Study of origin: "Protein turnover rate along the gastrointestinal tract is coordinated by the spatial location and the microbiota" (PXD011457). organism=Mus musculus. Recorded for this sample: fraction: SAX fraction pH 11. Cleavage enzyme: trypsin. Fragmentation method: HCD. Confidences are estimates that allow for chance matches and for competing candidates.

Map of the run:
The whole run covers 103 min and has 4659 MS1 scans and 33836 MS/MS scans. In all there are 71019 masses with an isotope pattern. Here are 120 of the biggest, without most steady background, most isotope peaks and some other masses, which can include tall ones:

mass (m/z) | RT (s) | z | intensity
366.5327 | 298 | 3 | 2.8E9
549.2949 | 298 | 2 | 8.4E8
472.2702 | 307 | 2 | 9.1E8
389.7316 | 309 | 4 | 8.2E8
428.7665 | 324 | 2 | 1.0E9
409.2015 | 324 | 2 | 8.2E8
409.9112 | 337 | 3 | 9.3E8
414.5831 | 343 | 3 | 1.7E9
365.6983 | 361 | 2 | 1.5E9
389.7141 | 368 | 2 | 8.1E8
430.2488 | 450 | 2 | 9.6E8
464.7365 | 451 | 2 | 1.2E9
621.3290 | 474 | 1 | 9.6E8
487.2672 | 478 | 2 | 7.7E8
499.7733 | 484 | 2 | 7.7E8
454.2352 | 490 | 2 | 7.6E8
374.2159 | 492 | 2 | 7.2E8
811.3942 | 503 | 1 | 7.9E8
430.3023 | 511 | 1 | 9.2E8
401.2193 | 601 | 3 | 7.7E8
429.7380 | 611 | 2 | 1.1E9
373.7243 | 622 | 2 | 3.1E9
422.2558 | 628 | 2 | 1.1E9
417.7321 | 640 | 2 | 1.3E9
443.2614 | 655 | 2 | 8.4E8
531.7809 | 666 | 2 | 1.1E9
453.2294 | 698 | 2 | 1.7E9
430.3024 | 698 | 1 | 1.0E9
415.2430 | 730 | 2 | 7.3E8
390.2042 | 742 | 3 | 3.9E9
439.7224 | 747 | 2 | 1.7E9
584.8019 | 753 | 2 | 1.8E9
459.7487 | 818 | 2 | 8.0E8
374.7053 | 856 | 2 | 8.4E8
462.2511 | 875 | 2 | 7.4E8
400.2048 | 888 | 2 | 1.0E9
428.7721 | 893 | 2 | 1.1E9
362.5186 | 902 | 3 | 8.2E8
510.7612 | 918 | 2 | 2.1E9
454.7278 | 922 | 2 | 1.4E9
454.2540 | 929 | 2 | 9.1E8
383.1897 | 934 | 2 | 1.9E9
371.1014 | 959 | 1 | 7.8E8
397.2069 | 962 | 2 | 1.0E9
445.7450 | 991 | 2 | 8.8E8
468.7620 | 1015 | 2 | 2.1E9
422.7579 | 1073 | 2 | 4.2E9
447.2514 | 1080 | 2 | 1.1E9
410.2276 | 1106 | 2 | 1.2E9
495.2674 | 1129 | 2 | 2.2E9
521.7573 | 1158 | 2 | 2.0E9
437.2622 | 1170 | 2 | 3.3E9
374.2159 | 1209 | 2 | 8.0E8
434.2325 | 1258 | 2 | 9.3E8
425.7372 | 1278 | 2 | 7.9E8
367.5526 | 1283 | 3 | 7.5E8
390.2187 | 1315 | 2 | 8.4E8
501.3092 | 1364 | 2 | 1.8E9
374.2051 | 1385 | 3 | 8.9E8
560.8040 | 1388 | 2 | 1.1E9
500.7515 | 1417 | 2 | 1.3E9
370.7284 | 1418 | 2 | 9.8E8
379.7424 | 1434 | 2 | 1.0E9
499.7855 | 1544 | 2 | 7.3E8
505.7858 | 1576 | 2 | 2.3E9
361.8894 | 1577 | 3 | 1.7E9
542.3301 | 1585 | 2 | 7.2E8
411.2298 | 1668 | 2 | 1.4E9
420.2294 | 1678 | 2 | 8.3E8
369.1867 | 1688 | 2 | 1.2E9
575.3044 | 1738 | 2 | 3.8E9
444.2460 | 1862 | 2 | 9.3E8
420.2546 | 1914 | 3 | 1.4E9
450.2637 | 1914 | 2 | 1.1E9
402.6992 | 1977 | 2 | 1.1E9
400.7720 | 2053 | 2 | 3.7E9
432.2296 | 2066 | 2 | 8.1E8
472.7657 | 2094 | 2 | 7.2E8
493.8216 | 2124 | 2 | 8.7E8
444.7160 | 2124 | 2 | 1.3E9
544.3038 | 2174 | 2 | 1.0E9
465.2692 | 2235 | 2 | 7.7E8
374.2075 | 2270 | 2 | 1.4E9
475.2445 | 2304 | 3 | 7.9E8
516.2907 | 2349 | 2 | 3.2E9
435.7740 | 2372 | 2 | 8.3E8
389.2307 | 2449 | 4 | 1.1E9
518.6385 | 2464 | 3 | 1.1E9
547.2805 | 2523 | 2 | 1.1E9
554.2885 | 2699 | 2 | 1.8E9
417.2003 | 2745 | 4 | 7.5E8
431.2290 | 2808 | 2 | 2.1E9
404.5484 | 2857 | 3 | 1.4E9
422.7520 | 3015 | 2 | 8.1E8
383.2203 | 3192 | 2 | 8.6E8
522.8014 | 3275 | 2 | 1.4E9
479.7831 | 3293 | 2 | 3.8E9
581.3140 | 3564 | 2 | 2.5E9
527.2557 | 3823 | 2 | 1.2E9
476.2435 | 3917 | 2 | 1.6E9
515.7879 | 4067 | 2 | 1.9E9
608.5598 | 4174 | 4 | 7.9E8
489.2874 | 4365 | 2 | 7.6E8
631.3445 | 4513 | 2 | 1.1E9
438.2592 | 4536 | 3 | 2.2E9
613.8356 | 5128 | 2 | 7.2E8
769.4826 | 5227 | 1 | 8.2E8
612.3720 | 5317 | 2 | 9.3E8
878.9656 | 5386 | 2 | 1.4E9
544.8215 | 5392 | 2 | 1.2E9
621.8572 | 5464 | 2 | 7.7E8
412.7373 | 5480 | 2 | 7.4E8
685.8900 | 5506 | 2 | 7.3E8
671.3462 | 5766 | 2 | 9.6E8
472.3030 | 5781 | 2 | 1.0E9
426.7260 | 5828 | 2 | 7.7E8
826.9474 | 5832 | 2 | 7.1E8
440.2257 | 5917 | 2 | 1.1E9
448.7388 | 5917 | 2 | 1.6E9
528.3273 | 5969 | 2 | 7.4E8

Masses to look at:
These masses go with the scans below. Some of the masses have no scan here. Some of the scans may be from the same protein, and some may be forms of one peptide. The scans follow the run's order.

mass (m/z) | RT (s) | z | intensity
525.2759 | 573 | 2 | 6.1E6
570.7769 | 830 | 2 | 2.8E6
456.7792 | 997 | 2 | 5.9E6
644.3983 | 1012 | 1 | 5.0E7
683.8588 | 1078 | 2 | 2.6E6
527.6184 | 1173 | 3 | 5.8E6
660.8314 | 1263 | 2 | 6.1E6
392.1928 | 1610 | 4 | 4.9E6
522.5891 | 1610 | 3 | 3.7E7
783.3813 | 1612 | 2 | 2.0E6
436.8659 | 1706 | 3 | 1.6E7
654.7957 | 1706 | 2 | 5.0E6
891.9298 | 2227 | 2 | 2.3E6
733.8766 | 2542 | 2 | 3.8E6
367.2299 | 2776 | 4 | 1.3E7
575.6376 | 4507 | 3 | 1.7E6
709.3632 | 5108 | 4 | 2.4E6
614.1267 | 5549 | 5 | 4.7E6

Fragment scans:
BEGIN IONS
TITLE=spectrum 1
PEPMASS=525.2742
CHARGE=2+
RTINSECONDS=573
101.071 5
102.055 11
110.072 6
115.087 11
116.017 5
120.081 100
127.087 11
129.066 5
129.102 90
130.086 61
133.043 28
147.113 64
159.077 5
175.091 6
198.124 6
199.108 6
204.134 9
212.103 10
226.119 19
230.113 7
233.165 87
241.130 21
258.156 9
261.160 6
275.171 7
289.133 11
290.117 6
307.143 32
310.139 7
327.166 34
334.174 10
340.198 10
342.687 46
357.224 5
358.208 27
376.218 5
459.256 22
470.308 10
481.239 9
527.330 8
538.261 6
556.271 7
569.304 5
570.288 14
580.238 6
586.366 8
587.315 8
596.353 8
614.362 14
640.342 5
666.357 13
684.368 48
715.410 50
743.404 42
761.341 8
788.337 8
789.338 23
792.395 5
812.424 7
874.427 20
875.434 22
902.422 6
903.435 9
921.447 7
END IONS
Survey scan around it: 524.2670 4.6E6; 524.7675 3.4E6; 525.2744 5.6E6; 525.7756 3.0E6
First choice: TRVLGSEC(cam)K (99%)
Source protein: Microtubule-associated tumor suppressor 1 homolog (Mtus1, Q5HZI1)
Identified fragments:
- y1 +K, 147.11
- y2 +C(cam), 307.14
- y5 +GSE, 580.24
- y7 +VL, 792.40
- b2 +TR, 258.16
- b3 +V, 357.22
- b4 +L, 470.31
- b5 +G, 527.33
- b6 +S, 614.36
- b7 +E, 743.40
- b8 +C(cam), 903.44
- y1-H2O, 129.10
- y1-NH3, 130.09
- y2-H2O, 289.13
- y2-NH3, 290.12
- b2-NH3, 241.13
- b3-NH3, 340.20
- b6-H2O, 596.35
- a6, 586.37
- a7, 715.41
- a8, 875.43
- imm E, 102.06
- imm C(cam), 133.04

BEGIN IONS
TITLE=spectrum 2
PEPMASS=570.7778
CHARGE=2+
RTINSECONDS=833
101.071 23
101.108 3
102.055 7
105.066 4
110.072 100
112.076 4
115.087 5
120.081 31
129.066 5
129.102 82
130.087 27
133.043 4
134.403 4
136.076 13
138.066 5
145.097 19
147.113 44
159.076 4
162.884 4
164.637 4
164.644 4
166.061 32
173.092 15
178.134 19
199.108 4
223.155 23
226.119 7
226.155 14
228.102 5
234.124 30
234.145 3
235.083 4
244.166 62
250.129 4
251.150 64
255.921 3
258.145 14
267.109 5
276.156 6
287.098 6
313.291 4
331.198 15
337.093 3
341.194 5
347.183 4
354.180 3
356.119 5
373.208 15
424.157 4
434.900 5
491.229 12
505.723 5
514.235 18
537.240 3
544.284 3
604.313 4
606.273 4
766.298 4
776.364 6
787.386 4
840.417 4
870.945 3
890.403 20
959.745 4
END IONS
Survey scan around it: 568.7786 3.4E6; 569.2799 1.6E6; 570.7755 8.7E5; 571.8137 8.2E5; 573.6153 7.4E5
First choice: LHNGDLC(cam)SPK (99%)
Source protein: Microtubule-associated tumor suppressor 1 homolog (Mtus1, Q5HZI1)
Identified fragments:
- y1 +K, 147.11
- y2 +P, 244.17
- y3 +S, 331.20
- y4 +C(cam), 491.23
- y5 +L, 604.31
- y7 +GD, 776.36
- y8 +N, 890.40
- y9^2 +H, 514.24
- b2 +LH, 251.15
- b5 +NGD, 537.24
- y1-H2O, 129.10
- y1-NH3, 130.09
- y2-H2O, 226.16
- y9-NH3^2, 505.72
- b3-H2O, 347.18
- a2, 223.16
- int NGD, 287.10
- int HNGD, 424.16
- imm K, 101.11
- imm H, 110.07
- imm C(cam), 133.04

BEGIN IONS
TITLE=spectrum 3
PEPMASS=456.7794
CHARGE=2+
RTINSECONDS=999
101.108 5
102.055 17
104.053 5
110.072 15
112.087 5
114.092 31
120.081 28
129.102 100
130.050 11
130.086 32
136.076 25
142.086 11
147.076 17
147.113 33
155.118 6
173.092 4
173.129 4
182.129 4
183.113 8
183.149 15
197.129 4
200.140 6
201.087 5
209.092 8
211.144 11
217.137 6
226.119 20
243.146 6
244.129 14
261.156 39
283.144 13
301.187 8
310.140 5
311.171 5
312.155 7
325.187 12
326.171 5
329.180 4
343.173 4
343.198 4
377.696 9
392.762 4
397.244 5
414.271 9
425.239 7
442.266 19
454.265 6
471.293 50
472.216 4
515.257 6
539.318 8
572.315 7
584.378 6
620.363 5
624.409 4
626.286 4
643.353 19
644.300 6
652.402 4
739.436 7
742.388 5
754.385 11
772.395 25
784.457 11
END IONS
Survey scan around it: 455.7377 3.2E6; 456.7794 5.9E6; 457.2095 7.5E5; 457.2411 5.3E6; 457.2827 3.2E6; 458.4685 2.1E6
First choice: KAEIPINK (99%)
Source protein: Microtubule-associated tumor suppressor 1 homolog (Mtus1, Q5HZI1)
Identified fragments:
- y1 +K, 147.11
- y2 +N, 261.16
- y4 +PI, 471.29
- y5 +I, 584.38
- y7 +AE, 784.46
- b2 +KA, 200.14
- b3 +E, 329.18
- b4 +I, 442.27
- b5 +P, 539.32
- b6 +I, 652.40
- y1-H2O, 129.10
- y1-NH3, 130.09
- y2-H2O, 243.15
- y2-NH3, 244.13
- y4-NH3, 454.27
- b2-H2O, 182.13
- b2-NH3, 183.11
- b3-H2O, 311.17
- b3-NH3, 312.16
- b4-NH3, 425.24
- a1, 101.11
- a3, 301.19
- a4, 414.27
- a6, 624.41
- int PIN, 325.19
- imm E, 102.06

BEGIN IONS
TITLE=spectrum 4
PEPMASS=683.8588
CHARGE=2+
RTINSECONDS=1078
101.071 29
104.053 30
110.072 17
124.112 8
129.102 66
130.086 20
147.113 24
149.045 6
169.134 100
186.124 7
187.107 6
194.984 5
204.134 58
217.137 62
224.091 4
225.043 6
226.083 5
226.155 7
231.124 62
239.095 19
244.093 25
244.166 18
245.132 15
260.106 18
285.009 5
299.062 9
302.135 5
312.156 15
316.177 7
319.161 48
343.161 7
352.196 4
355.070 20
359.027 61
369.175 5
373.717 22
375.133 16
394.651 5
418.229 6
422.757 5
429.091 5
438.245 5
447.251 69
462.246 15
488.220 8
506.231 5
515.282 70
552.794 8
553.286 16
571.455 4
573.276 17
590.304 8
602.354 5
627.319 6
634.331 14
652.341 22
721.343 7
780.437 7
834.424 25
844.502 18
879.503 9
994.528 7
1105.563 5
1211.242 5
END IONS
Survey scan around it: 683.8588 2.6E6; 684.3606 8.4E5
First choice: IMQDVKHPVDGK (99%)
Source protein: Transferrin receptor protein 1 (Tfrc, Q62351)
Identified fragments:
- y1 +K, 147.11
- y2 +G, 204.13
- y3 +D, 319.16
- y4 +V, 418.23
- y5 +P, 515.28
- y6 +H, 652.34
- y7 +K, 780.44
- y8 +V, 879.50
- y9 +D, 994.53
- y11^2 +MQ, 627.32
- b2 +IM, 245.13
- b4 +QD, 488.22
- y1-H2O, 129.10
- y1-NH3, 130.09
- y2-H2O, 186.12
- y2-NH3, 187.11
- y3-NH3, 302.14
- y6-H2O, 634.33
- y10-NH3, 1105.56
- y10-H2O^2, 552.79
- y10-NH3^2, 553.29
- b7-H2O, 834.42
- a2, 217.14
- int QD, 244.09
- int MQ, 260.11
- int PVD, 312.16
- int QDV, 343.16
- int PVDG, 369.18
- int MQD, 375.13
- imm Q, 101.07
- imm M, 104.05
- imm H, 110.07

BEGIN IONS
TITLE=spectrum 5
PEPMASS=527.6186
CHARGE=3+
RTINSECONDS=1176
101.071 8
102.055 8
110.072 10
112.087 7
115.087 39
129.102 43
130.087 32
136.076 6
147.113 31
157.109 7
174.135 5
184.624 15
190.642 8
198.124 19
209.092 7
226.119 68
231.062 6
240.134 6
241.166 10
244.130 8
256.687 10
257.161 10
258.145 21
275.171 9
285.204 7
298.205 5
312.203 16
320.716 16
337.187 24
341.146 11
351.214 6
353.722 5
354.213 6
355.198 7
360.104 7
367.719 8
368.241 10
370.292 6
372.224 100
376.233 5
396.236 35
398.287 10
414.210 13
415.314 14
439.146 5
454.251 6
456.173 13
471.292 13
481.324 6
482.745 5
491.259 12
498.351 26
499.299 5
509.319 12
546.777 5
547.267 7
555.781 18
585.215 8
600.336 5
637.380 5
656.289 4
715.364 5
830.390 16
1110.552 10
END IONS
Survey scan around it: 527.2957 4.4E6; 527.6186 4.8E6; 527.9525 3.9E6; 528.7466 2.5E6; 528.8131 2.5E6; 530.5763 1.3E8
First choice: RKLQPQDDEVPQK (99%)
Source protein: mRNA cap guanine-N(7) methyltransferase (Rnmt, Q9D0L8)
Identified fragments:
- y1 +K, 147.11
- y2 +Q, 275.17
- y3 +P, 372.22
- y4 +V, 471.29
- y5 +E, 600.34
- y6 +D, 715.36
- y7 +D, 830.39
- b2 +RK, 285.20
- b3 +L, 398.29
- b5^2 +QP, 312.20
- b6^2 +Q, 376.23
- b8^2 +DD, 491.26
- b9 +E, 1110.55
- b9^2, 555.78
- y1-H2O, 129.10
- y1-NH3, 130.09
- y2-H2O, 257.16
- y2-NH3, 258.15
- y3-H2O, 354.21
- y3-NH3, 355.20
- b3-H2O^2, 190.64
- b4-NH3, 509.32
- b6-NH3^2, 367.72
- b8-NH3^2, 482.75
- b9-H2O^2, 546.78
- b9-NH3^2, 547.27
- a3, 370.29
- int QP-CO, 198.12
- int QP, 226.12
- int DD, 231.06
- int PQD, 341.15
- int DDE, 360.10
- int PQDD, 456.17
- int PQDDE, 585.22
- imm Q, 101.07
- imm E, 102.06
- imm R-NH3, 112.09

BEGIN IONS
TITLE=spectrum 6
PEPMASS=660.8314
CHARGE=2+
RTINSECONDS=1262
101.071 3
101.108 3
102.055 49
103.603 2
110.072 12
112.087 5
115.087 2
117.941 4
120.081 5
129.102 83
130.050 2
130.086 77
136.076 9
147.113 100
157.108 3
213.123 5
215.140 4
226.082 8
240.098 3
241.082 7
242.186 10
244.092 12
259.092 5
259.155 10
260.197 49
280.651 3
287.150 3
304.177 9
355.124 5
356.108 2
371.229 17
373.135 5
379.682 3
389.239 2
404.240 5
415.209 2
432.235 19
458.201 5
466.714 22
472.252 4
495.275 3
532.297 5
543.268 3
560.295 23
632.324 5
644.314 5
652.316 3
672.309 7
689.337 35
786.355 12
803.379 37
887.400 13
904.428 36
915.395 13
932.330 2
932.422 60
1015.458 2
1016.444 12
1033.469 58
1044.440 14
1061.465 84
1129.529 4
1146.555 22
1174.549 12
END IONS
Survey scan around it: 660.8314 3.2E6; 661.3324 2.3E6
First choice: RFQQENEELK (99%)
Source protein: Microtubule-associated tumor suppressor 1 homolog (Mtus1, Q5HZI1)
Identified fragments:
- y1 +K, 147.11
- y2 +L, 260.20
- y3 +E, 389.24
- y5 +NE, 632.32
- b2 +RF, 304.18
- b3 +Q, 432.24
- b4 +Q, 560.30
- b5 +E, 689.34
- b6 +N, 803.38
- b7 +E, 932.42
- b7^2, 466.71
- b8 +E, 1061.47
- b9 +L, 1174.55
- y1-H2O, 129.10
- y1-NH3, 130.09
- y2-H2O, 242.19
- y3-H2O, 371.23
- b2-NH3, 287.15
- b3-NH3, 415.21
- b4-NH3, 543.27
- b5-NH3, 672.31
- b6-NH3, 786.36
- b7-NH3, 915.40
- b7-NH3^2, 458.20
- b8-NH3, 1044.44
- a3, 404.24
- a4, 532.30
- a7, 904.43
- a8, 1033.47
- a9, 1146.56
- precursor-NH3^2, 652.32
- int EN-H2O, 226.08
- int EE-H2O, 241.08
- int EN, 244.09
- int EE, 259.09
- int ENE-H2O, 355.12
- int ENE, 373.14
- imm Q, 101.07
- imm K, 101.11
- imm E, 102.06
- imm R-NH3, 112.09
- imm F, 120.08

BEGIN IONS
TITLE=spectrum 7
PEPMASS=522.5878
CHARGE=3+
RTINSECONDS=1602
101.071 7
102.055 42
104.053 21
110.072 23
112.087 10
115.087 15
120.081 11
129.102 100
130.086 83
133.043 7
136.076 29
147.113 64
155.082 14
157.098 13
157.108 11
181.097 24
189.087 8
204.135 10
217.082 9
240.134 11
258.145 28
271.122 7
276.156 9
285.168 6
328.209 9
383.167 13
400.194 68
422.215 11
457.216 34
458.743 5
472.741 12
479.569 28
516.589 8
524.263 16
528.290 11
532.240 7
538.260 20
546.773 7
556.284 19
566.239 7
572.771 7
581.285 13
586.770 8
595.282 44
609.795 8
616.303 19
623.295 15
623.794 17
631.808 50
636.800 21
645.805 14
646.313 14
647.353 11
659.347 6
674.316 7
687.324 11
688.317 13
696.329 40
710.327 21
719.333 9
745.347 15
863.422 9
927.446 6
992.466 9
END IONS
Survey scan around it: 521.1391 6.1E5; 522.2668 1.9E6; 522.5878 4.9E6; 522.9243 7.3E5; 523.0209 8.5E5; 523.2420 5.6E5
First choice: RGADGVMRTMNTEK (99%)
Source protein: Phosphatidylinositol-binding clathrin assembly protein (Picalm, Q7M6Y3)
Identified fragments:
- y1 +K, 147.11
- y2 +E, 276.16
- b3 +RGA, 285.17
- b4 +D, 400.19
- b5 +G, 457.22
- b6 +V, 556.28
- b7 +M, 687.32
- b8^2 +R, 422.22
- b9^2 +T, 472.74
- b10^2 +M, 538.26
- b11^2 +N, 595.28
- b12^2 +T, 645.81
- b13^2 +E, 710.33
- y1-H2O, 129.10
- y1-NH3, 130.09
- y2-H2O, 258.15
- y8-H2O, 992.47
- y13-H2O^2, 696.33
- b4-NH3, 383.17
- b9-NH3, 927.45
- b11-NH3^2, 586.77
- b12-H2O^2, 636.80
- a6, 528.29
- precursor-H2O^3, 516.59
- int GV, 157.10
- imm E, 102.06
- imm M, 104.05
- imm R-NH3, 112.09

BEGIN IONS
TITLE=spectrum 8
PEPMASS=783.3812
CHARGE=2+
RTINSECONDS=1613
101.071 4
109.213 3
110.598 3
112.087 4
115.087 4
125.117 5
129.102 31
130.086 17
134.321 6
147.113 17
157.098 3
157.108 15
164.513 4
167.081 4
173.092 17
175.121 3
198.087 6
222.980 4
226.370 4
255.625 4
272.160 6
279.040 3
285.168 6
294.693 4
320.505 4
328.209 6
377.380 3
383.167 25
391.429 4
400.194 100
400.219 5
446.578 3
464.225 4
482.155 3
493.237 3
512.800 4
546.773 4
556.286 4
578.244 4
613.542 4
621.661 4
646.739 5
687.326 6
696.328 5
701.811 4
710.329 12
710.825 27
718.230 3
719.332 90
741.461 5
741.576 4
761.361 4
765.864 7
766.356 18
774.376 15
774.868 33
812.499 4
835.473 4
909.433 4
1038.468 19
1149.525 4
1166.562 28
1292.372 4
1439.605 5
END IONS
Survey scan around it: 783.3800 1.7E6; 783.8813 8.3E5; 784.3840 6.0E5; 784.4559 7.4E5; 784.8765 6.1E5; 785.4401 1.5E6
The same neutral mass as scan 7, in a different charge state and at about the same time. Recurring here: that scan's b3, b4, b6, b7, b13^2 and y1.
First choice: RGADGVMRTMNTEK (90%)
Source protein: Phosphatidylinositol-binding clathrin assembly protein (Picalm, Q7M6Y3)
Identified fragments:
- y1 +K, 147.11
- y10, 1166.56
- b3 +RGA, 285.17
- b4 +D, 400.19
- b6 +GV, 556.29
- b7 +M, 687.33
- b13^2, 710.33
- y1-H2O, 129.10
- y1-NH3, 130.09
- y10-NH3, 1149.53
- y13-H2O^2, 696.33
- b4-NH3, 383.17
- b9-NH3^2, 464.23
- b13-NH3^2, 701.81
- precursor-H2O^2, 774.38
- precursor-NH3^2, 774.87
- int GV, 157.10
- imm R-NH3, 112.09

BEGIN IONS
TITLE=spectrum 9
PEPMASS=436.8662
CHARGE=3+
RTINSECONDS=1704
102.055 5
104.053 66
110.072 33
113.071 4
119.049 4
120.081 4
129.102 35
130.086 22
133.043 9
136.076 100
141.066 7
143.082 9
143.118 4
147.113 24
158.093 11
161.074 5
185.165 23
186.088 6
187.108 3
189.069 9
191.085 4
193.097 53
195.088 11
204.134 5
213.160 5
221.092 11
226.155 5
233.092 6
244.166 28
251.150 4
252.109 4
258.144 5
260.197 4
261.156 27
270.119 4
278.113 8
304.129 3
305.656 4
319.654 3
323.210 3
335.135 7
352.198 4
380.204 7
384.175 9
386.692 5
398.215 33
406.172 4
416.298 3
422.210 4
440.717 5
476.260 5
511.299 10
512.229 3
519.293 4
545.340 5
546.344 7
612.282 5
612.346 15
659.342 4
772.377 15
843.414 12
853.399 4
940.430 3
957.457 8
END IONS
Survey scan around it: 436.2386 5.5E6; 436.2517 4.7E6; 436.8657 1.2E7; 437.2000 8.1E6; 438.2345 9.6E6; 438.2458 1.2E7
First choice: MGYNAC(cam)TLHGGK (99%)
Source protein: Probable ATP-dependent RNA helicase DDX23 (Ddx23, D3Z0M9)
Identified fragments:
- y1 +K, 147.11
- y2 +G, 204.13
- y3 +G, 261.16
- y4 +H, 398.22
- y5 +L, 511.30
- y6 +T, 612.35
- y7 +C(cam), 772.38
- y7^2, 386.69
- y8 +A, 843.41
- y8^2, 422.21
- y9 +N, 957.46
- b2 +MG, 189.07
- y1-H2O, 129.10
- y1-NH3, 130.09
- y2-NH3, 187.11
- y4-H2O, 380.20
- y9-NH3, 940.43
- a2, 161.07
- int NA-CO, 158.09
- int NA, 186.09
- int GY-CO, 193.10
- int HG, 195.09
- int GY, 221.09
- int LH, 251.15
- int HGG, 252.11
- int YN, 278.11
- int GYN, 335.14
- int TLH, 352.20
- int GYNA, 406.17
- int C(cam)TLH, 512.23
- imm M, 104.05
- imm H, 110.07
- imm C(cam), 133.04
- imm Y, 136.08

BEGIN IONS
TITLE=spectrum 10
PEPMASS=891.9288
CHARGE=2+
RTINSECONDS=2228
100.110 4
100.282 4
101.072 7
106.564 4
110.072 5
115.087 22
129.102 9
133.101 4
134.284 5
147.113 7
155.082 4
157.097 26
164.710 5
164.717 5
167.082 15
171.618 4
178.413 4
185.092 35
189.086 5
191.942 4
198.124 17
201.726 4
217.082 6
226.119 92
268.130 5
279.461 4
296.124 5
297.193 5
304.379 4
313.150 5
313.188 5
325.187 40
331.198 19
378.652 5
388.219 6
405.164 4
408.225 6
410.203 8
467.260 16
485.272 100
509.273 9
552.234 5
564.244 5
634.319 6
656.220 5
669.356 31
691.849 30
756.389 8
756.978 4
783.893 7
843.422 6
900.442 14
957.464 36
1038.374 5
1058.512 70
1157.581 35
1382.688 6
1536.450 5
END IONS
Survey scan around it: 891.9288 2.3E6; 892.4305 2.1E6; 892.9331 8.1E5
First choice: DTPSPQVTGGSSPSPGPSK (99%)
Source protein: Microtubule-associated tumor suppressor 1 homolog (Mtus1, Q5HZI1)
Identified fragments:
- y1 +K, 147.11
- y3 +PS, 331.20
- y4 +G, 388.22
- y5 +P, 485.27
- y7 +PS, 669.36
- y8 +S, 756.39
- y9 +S, 843.42
- y10 +G, 900.44
- y11 +G, 957.46
- y12 +T, 1058.51
- y13 +V, 1157.58
- y15 +PQ, 1382.69
- y15^2, 691.85
- y17^2 +PS, 783.89
- b2 +DT, 217.08
- y1-H2O, 129.10
- y3-H2O, 313.19
- y5-H2O, 467.26
- y14-H2O^2, 634.32
- b3-H2O, 296.12
- a2, 189.09
- int PG, 155.08
- int PS-CO, 157.10
- int PS-H2O, 167.08
- int PS, 185.09
- int PQ-CO, 198.12
- int PQ, 226.12
- int SPQ, 313.15
- int PQV, 325.19
- int PSPQ, 410.20
- int PSPQV, 509.27
- imm Q, 101.07

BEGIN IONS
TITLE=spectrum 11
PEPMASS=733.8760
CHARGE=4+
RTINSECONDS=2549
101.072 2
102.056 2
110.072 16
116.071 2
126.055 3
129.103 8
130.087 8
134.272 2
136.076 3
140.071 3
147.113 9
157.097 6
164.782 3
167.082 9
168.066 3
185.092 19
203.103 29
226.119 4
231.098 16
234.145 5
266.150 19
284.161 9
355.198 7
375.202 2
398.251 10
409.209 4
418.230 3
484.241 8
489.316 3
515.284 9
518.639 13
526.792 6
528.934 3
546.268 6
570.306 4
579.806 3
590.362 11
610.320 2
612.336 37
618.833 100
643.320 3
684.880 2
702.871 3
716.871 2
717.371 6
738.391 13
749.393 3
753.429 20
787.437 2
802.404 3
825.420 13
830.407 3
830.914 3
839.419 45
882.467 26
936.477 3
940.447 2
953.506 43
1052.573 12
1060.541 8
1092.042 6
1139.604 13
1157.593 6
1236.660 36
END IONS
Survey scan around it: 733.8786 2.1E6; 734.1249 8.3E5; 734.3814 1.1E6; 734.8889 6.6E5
First choice: RVAAPQDGSPRAPETSGPPPVDHPPPSSK selected as M+1 (90%)
Source protein: Steroid receptor RNA activator 1 (Sra1, Q80VJ2)
Identified fragments:
- y1 +K, 147.11
- y2 +S, 234.15
- y4 +PS, 418.23
- y5 +P, 515.28
- y6 +P, 612.34
- y7 +H, 749.39
- y7^2, 375.20
- y10 +PVD, 1060.54
- y11 +P, 1157.59
- b4, 398.25
- b7 +PQD, 738.39
- b14^2, 716.87
- b17^2 +TSG, 839.42
- b19^2 +PP, 936.48
- b22^2 +PVD, 1092.04
- y1-H2O, 129.10
- y1-NH3, 130.09
- b16-NH3^2, 802.40
- b17-H2O^2, 830.41
- b17-NH3^2, 830.91
- int SP-CO, 157.10
- int SP-H2O, 167.08
- int SP, 185.09
- int ET-CO, 203.10
- int PQ, 226.12
- int ET, 231.10
- int PPVD, 409.21
- int PPVDH, 546.27
- int PPPVDH, 643.32
- imm Q, 101.07
- imm E, 102.06
- imm H, 110.07
- b14^2 isotope, 717.37

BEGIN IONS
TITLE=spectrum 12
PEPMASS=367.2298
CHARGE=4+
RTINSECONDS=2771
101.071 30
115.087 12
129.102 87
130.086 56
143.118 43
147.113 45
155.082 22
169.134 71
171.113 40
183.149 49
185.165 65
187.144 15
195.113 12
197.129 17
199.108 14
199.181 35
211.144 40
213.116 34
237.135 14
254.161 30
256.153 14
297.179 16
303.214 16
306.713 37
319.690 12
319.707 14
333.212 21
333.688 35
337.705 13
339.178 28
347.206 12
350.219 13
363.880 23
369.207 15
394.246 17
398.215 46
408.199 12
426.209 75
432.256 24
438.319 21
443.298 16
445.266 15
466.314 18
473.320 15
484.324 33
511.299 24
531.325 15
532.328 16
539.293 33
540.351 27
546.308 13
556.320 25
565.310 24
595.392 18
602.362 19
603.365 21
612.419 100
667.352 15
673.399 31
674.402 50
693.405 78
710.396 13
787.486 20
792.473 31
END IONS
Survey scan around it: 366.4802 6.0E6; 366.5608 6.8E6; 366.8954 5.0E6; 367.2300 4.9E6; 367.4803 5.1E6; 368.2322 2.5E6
First choice: QARSLQAVPRLVK (90%)
Source protein: Plakophilin-3 (Pkp3, Q9QY23)
Identified fragments:
- y1 +K, 147.11
- y5, 612.42
- y5^2, 306.71
- b5, 556.32
- y1-H2O, 129.10
- y1-NH3, 130.09
- y5-NH3, 595.39
- b3-NH3, 339.18
- b4-NH3, 426.21
- b4-H2O^2, 213.12
- b5-NH3, 539.29
- b6-NH3, 667.35
- b6-H2O^2, 333.69
- b7-H2O^2, 369.21
- b11-NH3^2, 602.36
- a1, 101.07
- int VPRL, 466.31

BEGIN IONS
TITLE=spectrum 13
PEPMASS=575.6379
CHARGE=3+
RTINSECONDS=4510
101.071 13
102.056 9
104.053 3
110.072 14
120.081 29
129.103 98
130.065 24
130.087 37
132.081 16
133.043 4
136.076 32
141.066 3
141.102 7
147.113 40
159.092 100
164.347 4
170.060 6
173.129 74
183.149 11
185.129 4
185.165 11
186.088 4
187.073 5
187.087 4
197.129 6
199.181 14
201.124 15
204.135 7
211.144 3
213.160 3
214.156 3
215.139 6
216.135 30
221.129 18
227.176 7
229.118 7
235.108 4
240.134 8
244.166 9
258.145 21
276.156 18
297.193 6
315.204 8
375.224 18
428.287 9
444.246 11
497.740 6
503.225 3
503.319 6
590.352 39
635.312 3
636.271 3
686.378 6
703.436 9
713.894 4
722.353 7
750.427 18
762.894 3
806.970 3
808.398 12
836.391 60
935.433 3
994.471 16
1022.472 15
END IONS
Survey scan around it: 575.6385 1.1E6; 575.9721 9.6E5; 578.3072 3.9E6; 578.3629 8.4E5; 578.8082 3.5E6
First choice: SLYRDSNWISKVEK (99%)
Source protein: Transferrin receptor protein 1 (Tfrc, Q62351)
Identified fragments:
- y1 +K, 147.11
- y2 +E, 276.16
- y3 +V, 375.22
- y4 +K, 503.32
- y5 +S, 590.35
- y6 +I, 703.44
- y12^2, 762.89
- b2 +SL, 201.12
- b5 +YRD, 635.31
- b6 +S, 722.35
- b7 +N, 836.39
- b8 +W, 1022.47
- y1-H2O, 129.10
- y1-NH3, 130.09
- y2-H2O, 258.15
- b8-NH3^2, 503.23
- a2, 173.13
- a7, 808.40
- a8, 994.47
- int SK, 216.14
- int VE, 229.12
- int SKV-H2O, 297.19
- int SKV, 315.20
- int ISKV, 428.29
- int SKVE, 444.25
- imm E, 102.06
- imm Y, 136.08
- imm W, 159.09

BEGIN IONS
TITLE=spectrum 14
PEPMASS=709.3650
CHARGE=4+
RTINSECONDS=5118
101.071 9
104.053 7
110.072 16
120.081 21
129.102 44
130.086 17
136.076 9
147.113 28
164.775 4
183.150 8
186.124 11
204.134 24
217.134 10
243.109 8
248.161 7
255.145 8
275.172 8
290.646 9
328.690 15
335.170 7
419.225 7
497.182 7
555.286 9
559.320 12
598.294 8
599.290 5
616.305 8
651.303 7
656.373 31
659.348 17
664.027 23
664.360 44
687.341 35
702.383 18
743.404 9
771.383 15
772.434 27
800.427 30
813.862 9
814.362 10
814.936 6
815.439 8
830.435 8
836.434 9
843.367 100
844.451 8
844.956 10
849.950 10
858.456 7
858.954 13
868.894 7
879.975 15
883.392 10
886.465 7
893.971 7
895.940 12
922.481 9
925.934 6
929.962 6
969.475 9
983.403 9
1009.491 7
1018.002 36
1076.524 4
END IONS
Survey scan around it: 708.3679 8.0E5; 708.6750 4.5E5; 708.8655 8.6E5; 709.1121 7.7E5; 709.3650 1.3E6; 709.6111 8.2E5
First choice: RSPTSSAIPFQSPRNSGSFSSPSISPR (90%)
Source protein: Microtubule-associated tumor suppressor 1 homolog (Mtus1, Q5HZI1)
Identified fragments:
- y5, 559.32
- y6 +P, 656.37
- y6^2, 328.69
- y7 +S, 743.40
- y8 +S, 830.44
- y17^2, 895.94
- y18^2 +F, 969.48
- y19^2 +P, 1018.00
- b6, 616.31
- b7 +A, 687.34
- b8 +I, 800.43
- y2-NH3, 255.15
- y19-NH3^2, 1009.49
- b6-H2O, 598.29
- b7-H2O^2, 335.17
- a7, 659.35
- a8, 772.43
- int PRNSGS, 599.29
- imm Q, 101.07
- imm F, 120.08

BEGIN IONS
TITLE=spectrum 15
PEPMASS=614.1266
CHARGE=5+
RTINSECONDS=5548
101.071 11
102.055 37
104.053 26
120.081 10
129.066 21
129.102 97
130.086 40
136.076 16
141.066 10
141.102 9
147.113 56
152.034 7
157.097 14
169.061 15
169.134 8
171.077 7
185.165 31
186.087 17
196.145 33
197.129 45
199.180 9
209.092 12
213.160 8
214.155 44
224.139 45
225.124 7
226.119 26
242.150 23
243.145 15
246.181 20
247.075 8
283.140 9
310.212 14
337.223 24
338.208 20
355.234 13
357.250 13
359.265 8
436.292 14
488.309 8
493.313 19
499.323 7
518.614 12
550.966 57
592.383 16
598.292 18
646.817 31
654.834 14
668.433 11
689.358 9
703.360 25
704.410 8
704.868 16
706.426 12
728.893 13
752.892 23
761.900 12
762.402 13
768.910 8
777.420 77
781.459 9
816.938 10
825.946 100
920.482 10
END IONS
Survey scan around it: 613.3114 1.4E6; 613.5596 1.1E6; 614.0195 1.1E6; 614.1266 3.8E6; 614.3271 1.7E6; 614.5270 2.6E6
First choice: unassigned

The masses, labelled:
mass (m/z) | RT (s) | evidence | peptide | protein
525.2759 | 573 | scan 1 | TRVLGSEC(cam)K | Mtus1
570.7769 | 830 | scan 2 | LHNGDLC(cam)SPK | Mtus1
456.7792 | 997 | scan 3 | KAEIPINK | Mtus1
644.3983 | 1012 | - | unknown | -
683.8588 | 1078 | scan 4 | IMQDVKHPVDGK | Tfrc
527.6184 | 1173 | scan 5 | RKLQPQDDEVPQK | Rnmt
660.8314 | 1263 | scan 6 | RFQQENEELK | Mtus1
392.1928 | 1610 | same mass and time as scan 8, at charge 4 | RGADGVMRTMNTEK | Picalm
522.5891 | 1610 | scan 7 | RGADGVMRTMNTEK | Picalm
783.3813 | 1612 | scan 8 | RGADGVMRTMNTEK | Picalm
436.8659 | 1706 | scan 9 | MGYNAC(cam)TLHGGK | Ddx23
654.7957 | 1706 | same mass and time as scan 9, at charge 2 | MGYNAC(cam)TLHGGK | Ddx23
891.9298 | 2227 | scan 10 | DTPSPQVTGGSSPSPGPSK | Mtus1
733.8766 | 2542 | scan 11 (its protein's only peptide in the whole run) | RVAAPQDGSPRAPETSGPPPVDHPPPSSK selected as M+1 | Sra1 (rests on one peptide)
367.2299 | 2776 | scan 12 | QARSLQAVPRLVK | Pkp3
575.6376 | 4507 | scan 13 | SLYRDSNWISKVEK | Tfrc
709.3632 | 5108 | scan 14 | RSPTSSAIPFQSPRNSGSFSSPSISPR | Mtus1
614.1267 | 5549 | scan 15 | unknown | -

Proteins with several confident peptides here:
- Scans 1, 2, 3, 6, 10 and 14: 6 peptides of Microtubule-associated tumor suppressor 1 homolog (Mtus1, Q5HZI1). These scans cover residues 356-364, 522-540, 558-565, 1120-1129 and 1174-1210 of its 1210 residues.
- Scans 4 and 13: 2 peptides of Transferrin receptor protein 1 (Tfrc, Q62351). These scans cover residues 512-537 of its 763 residues.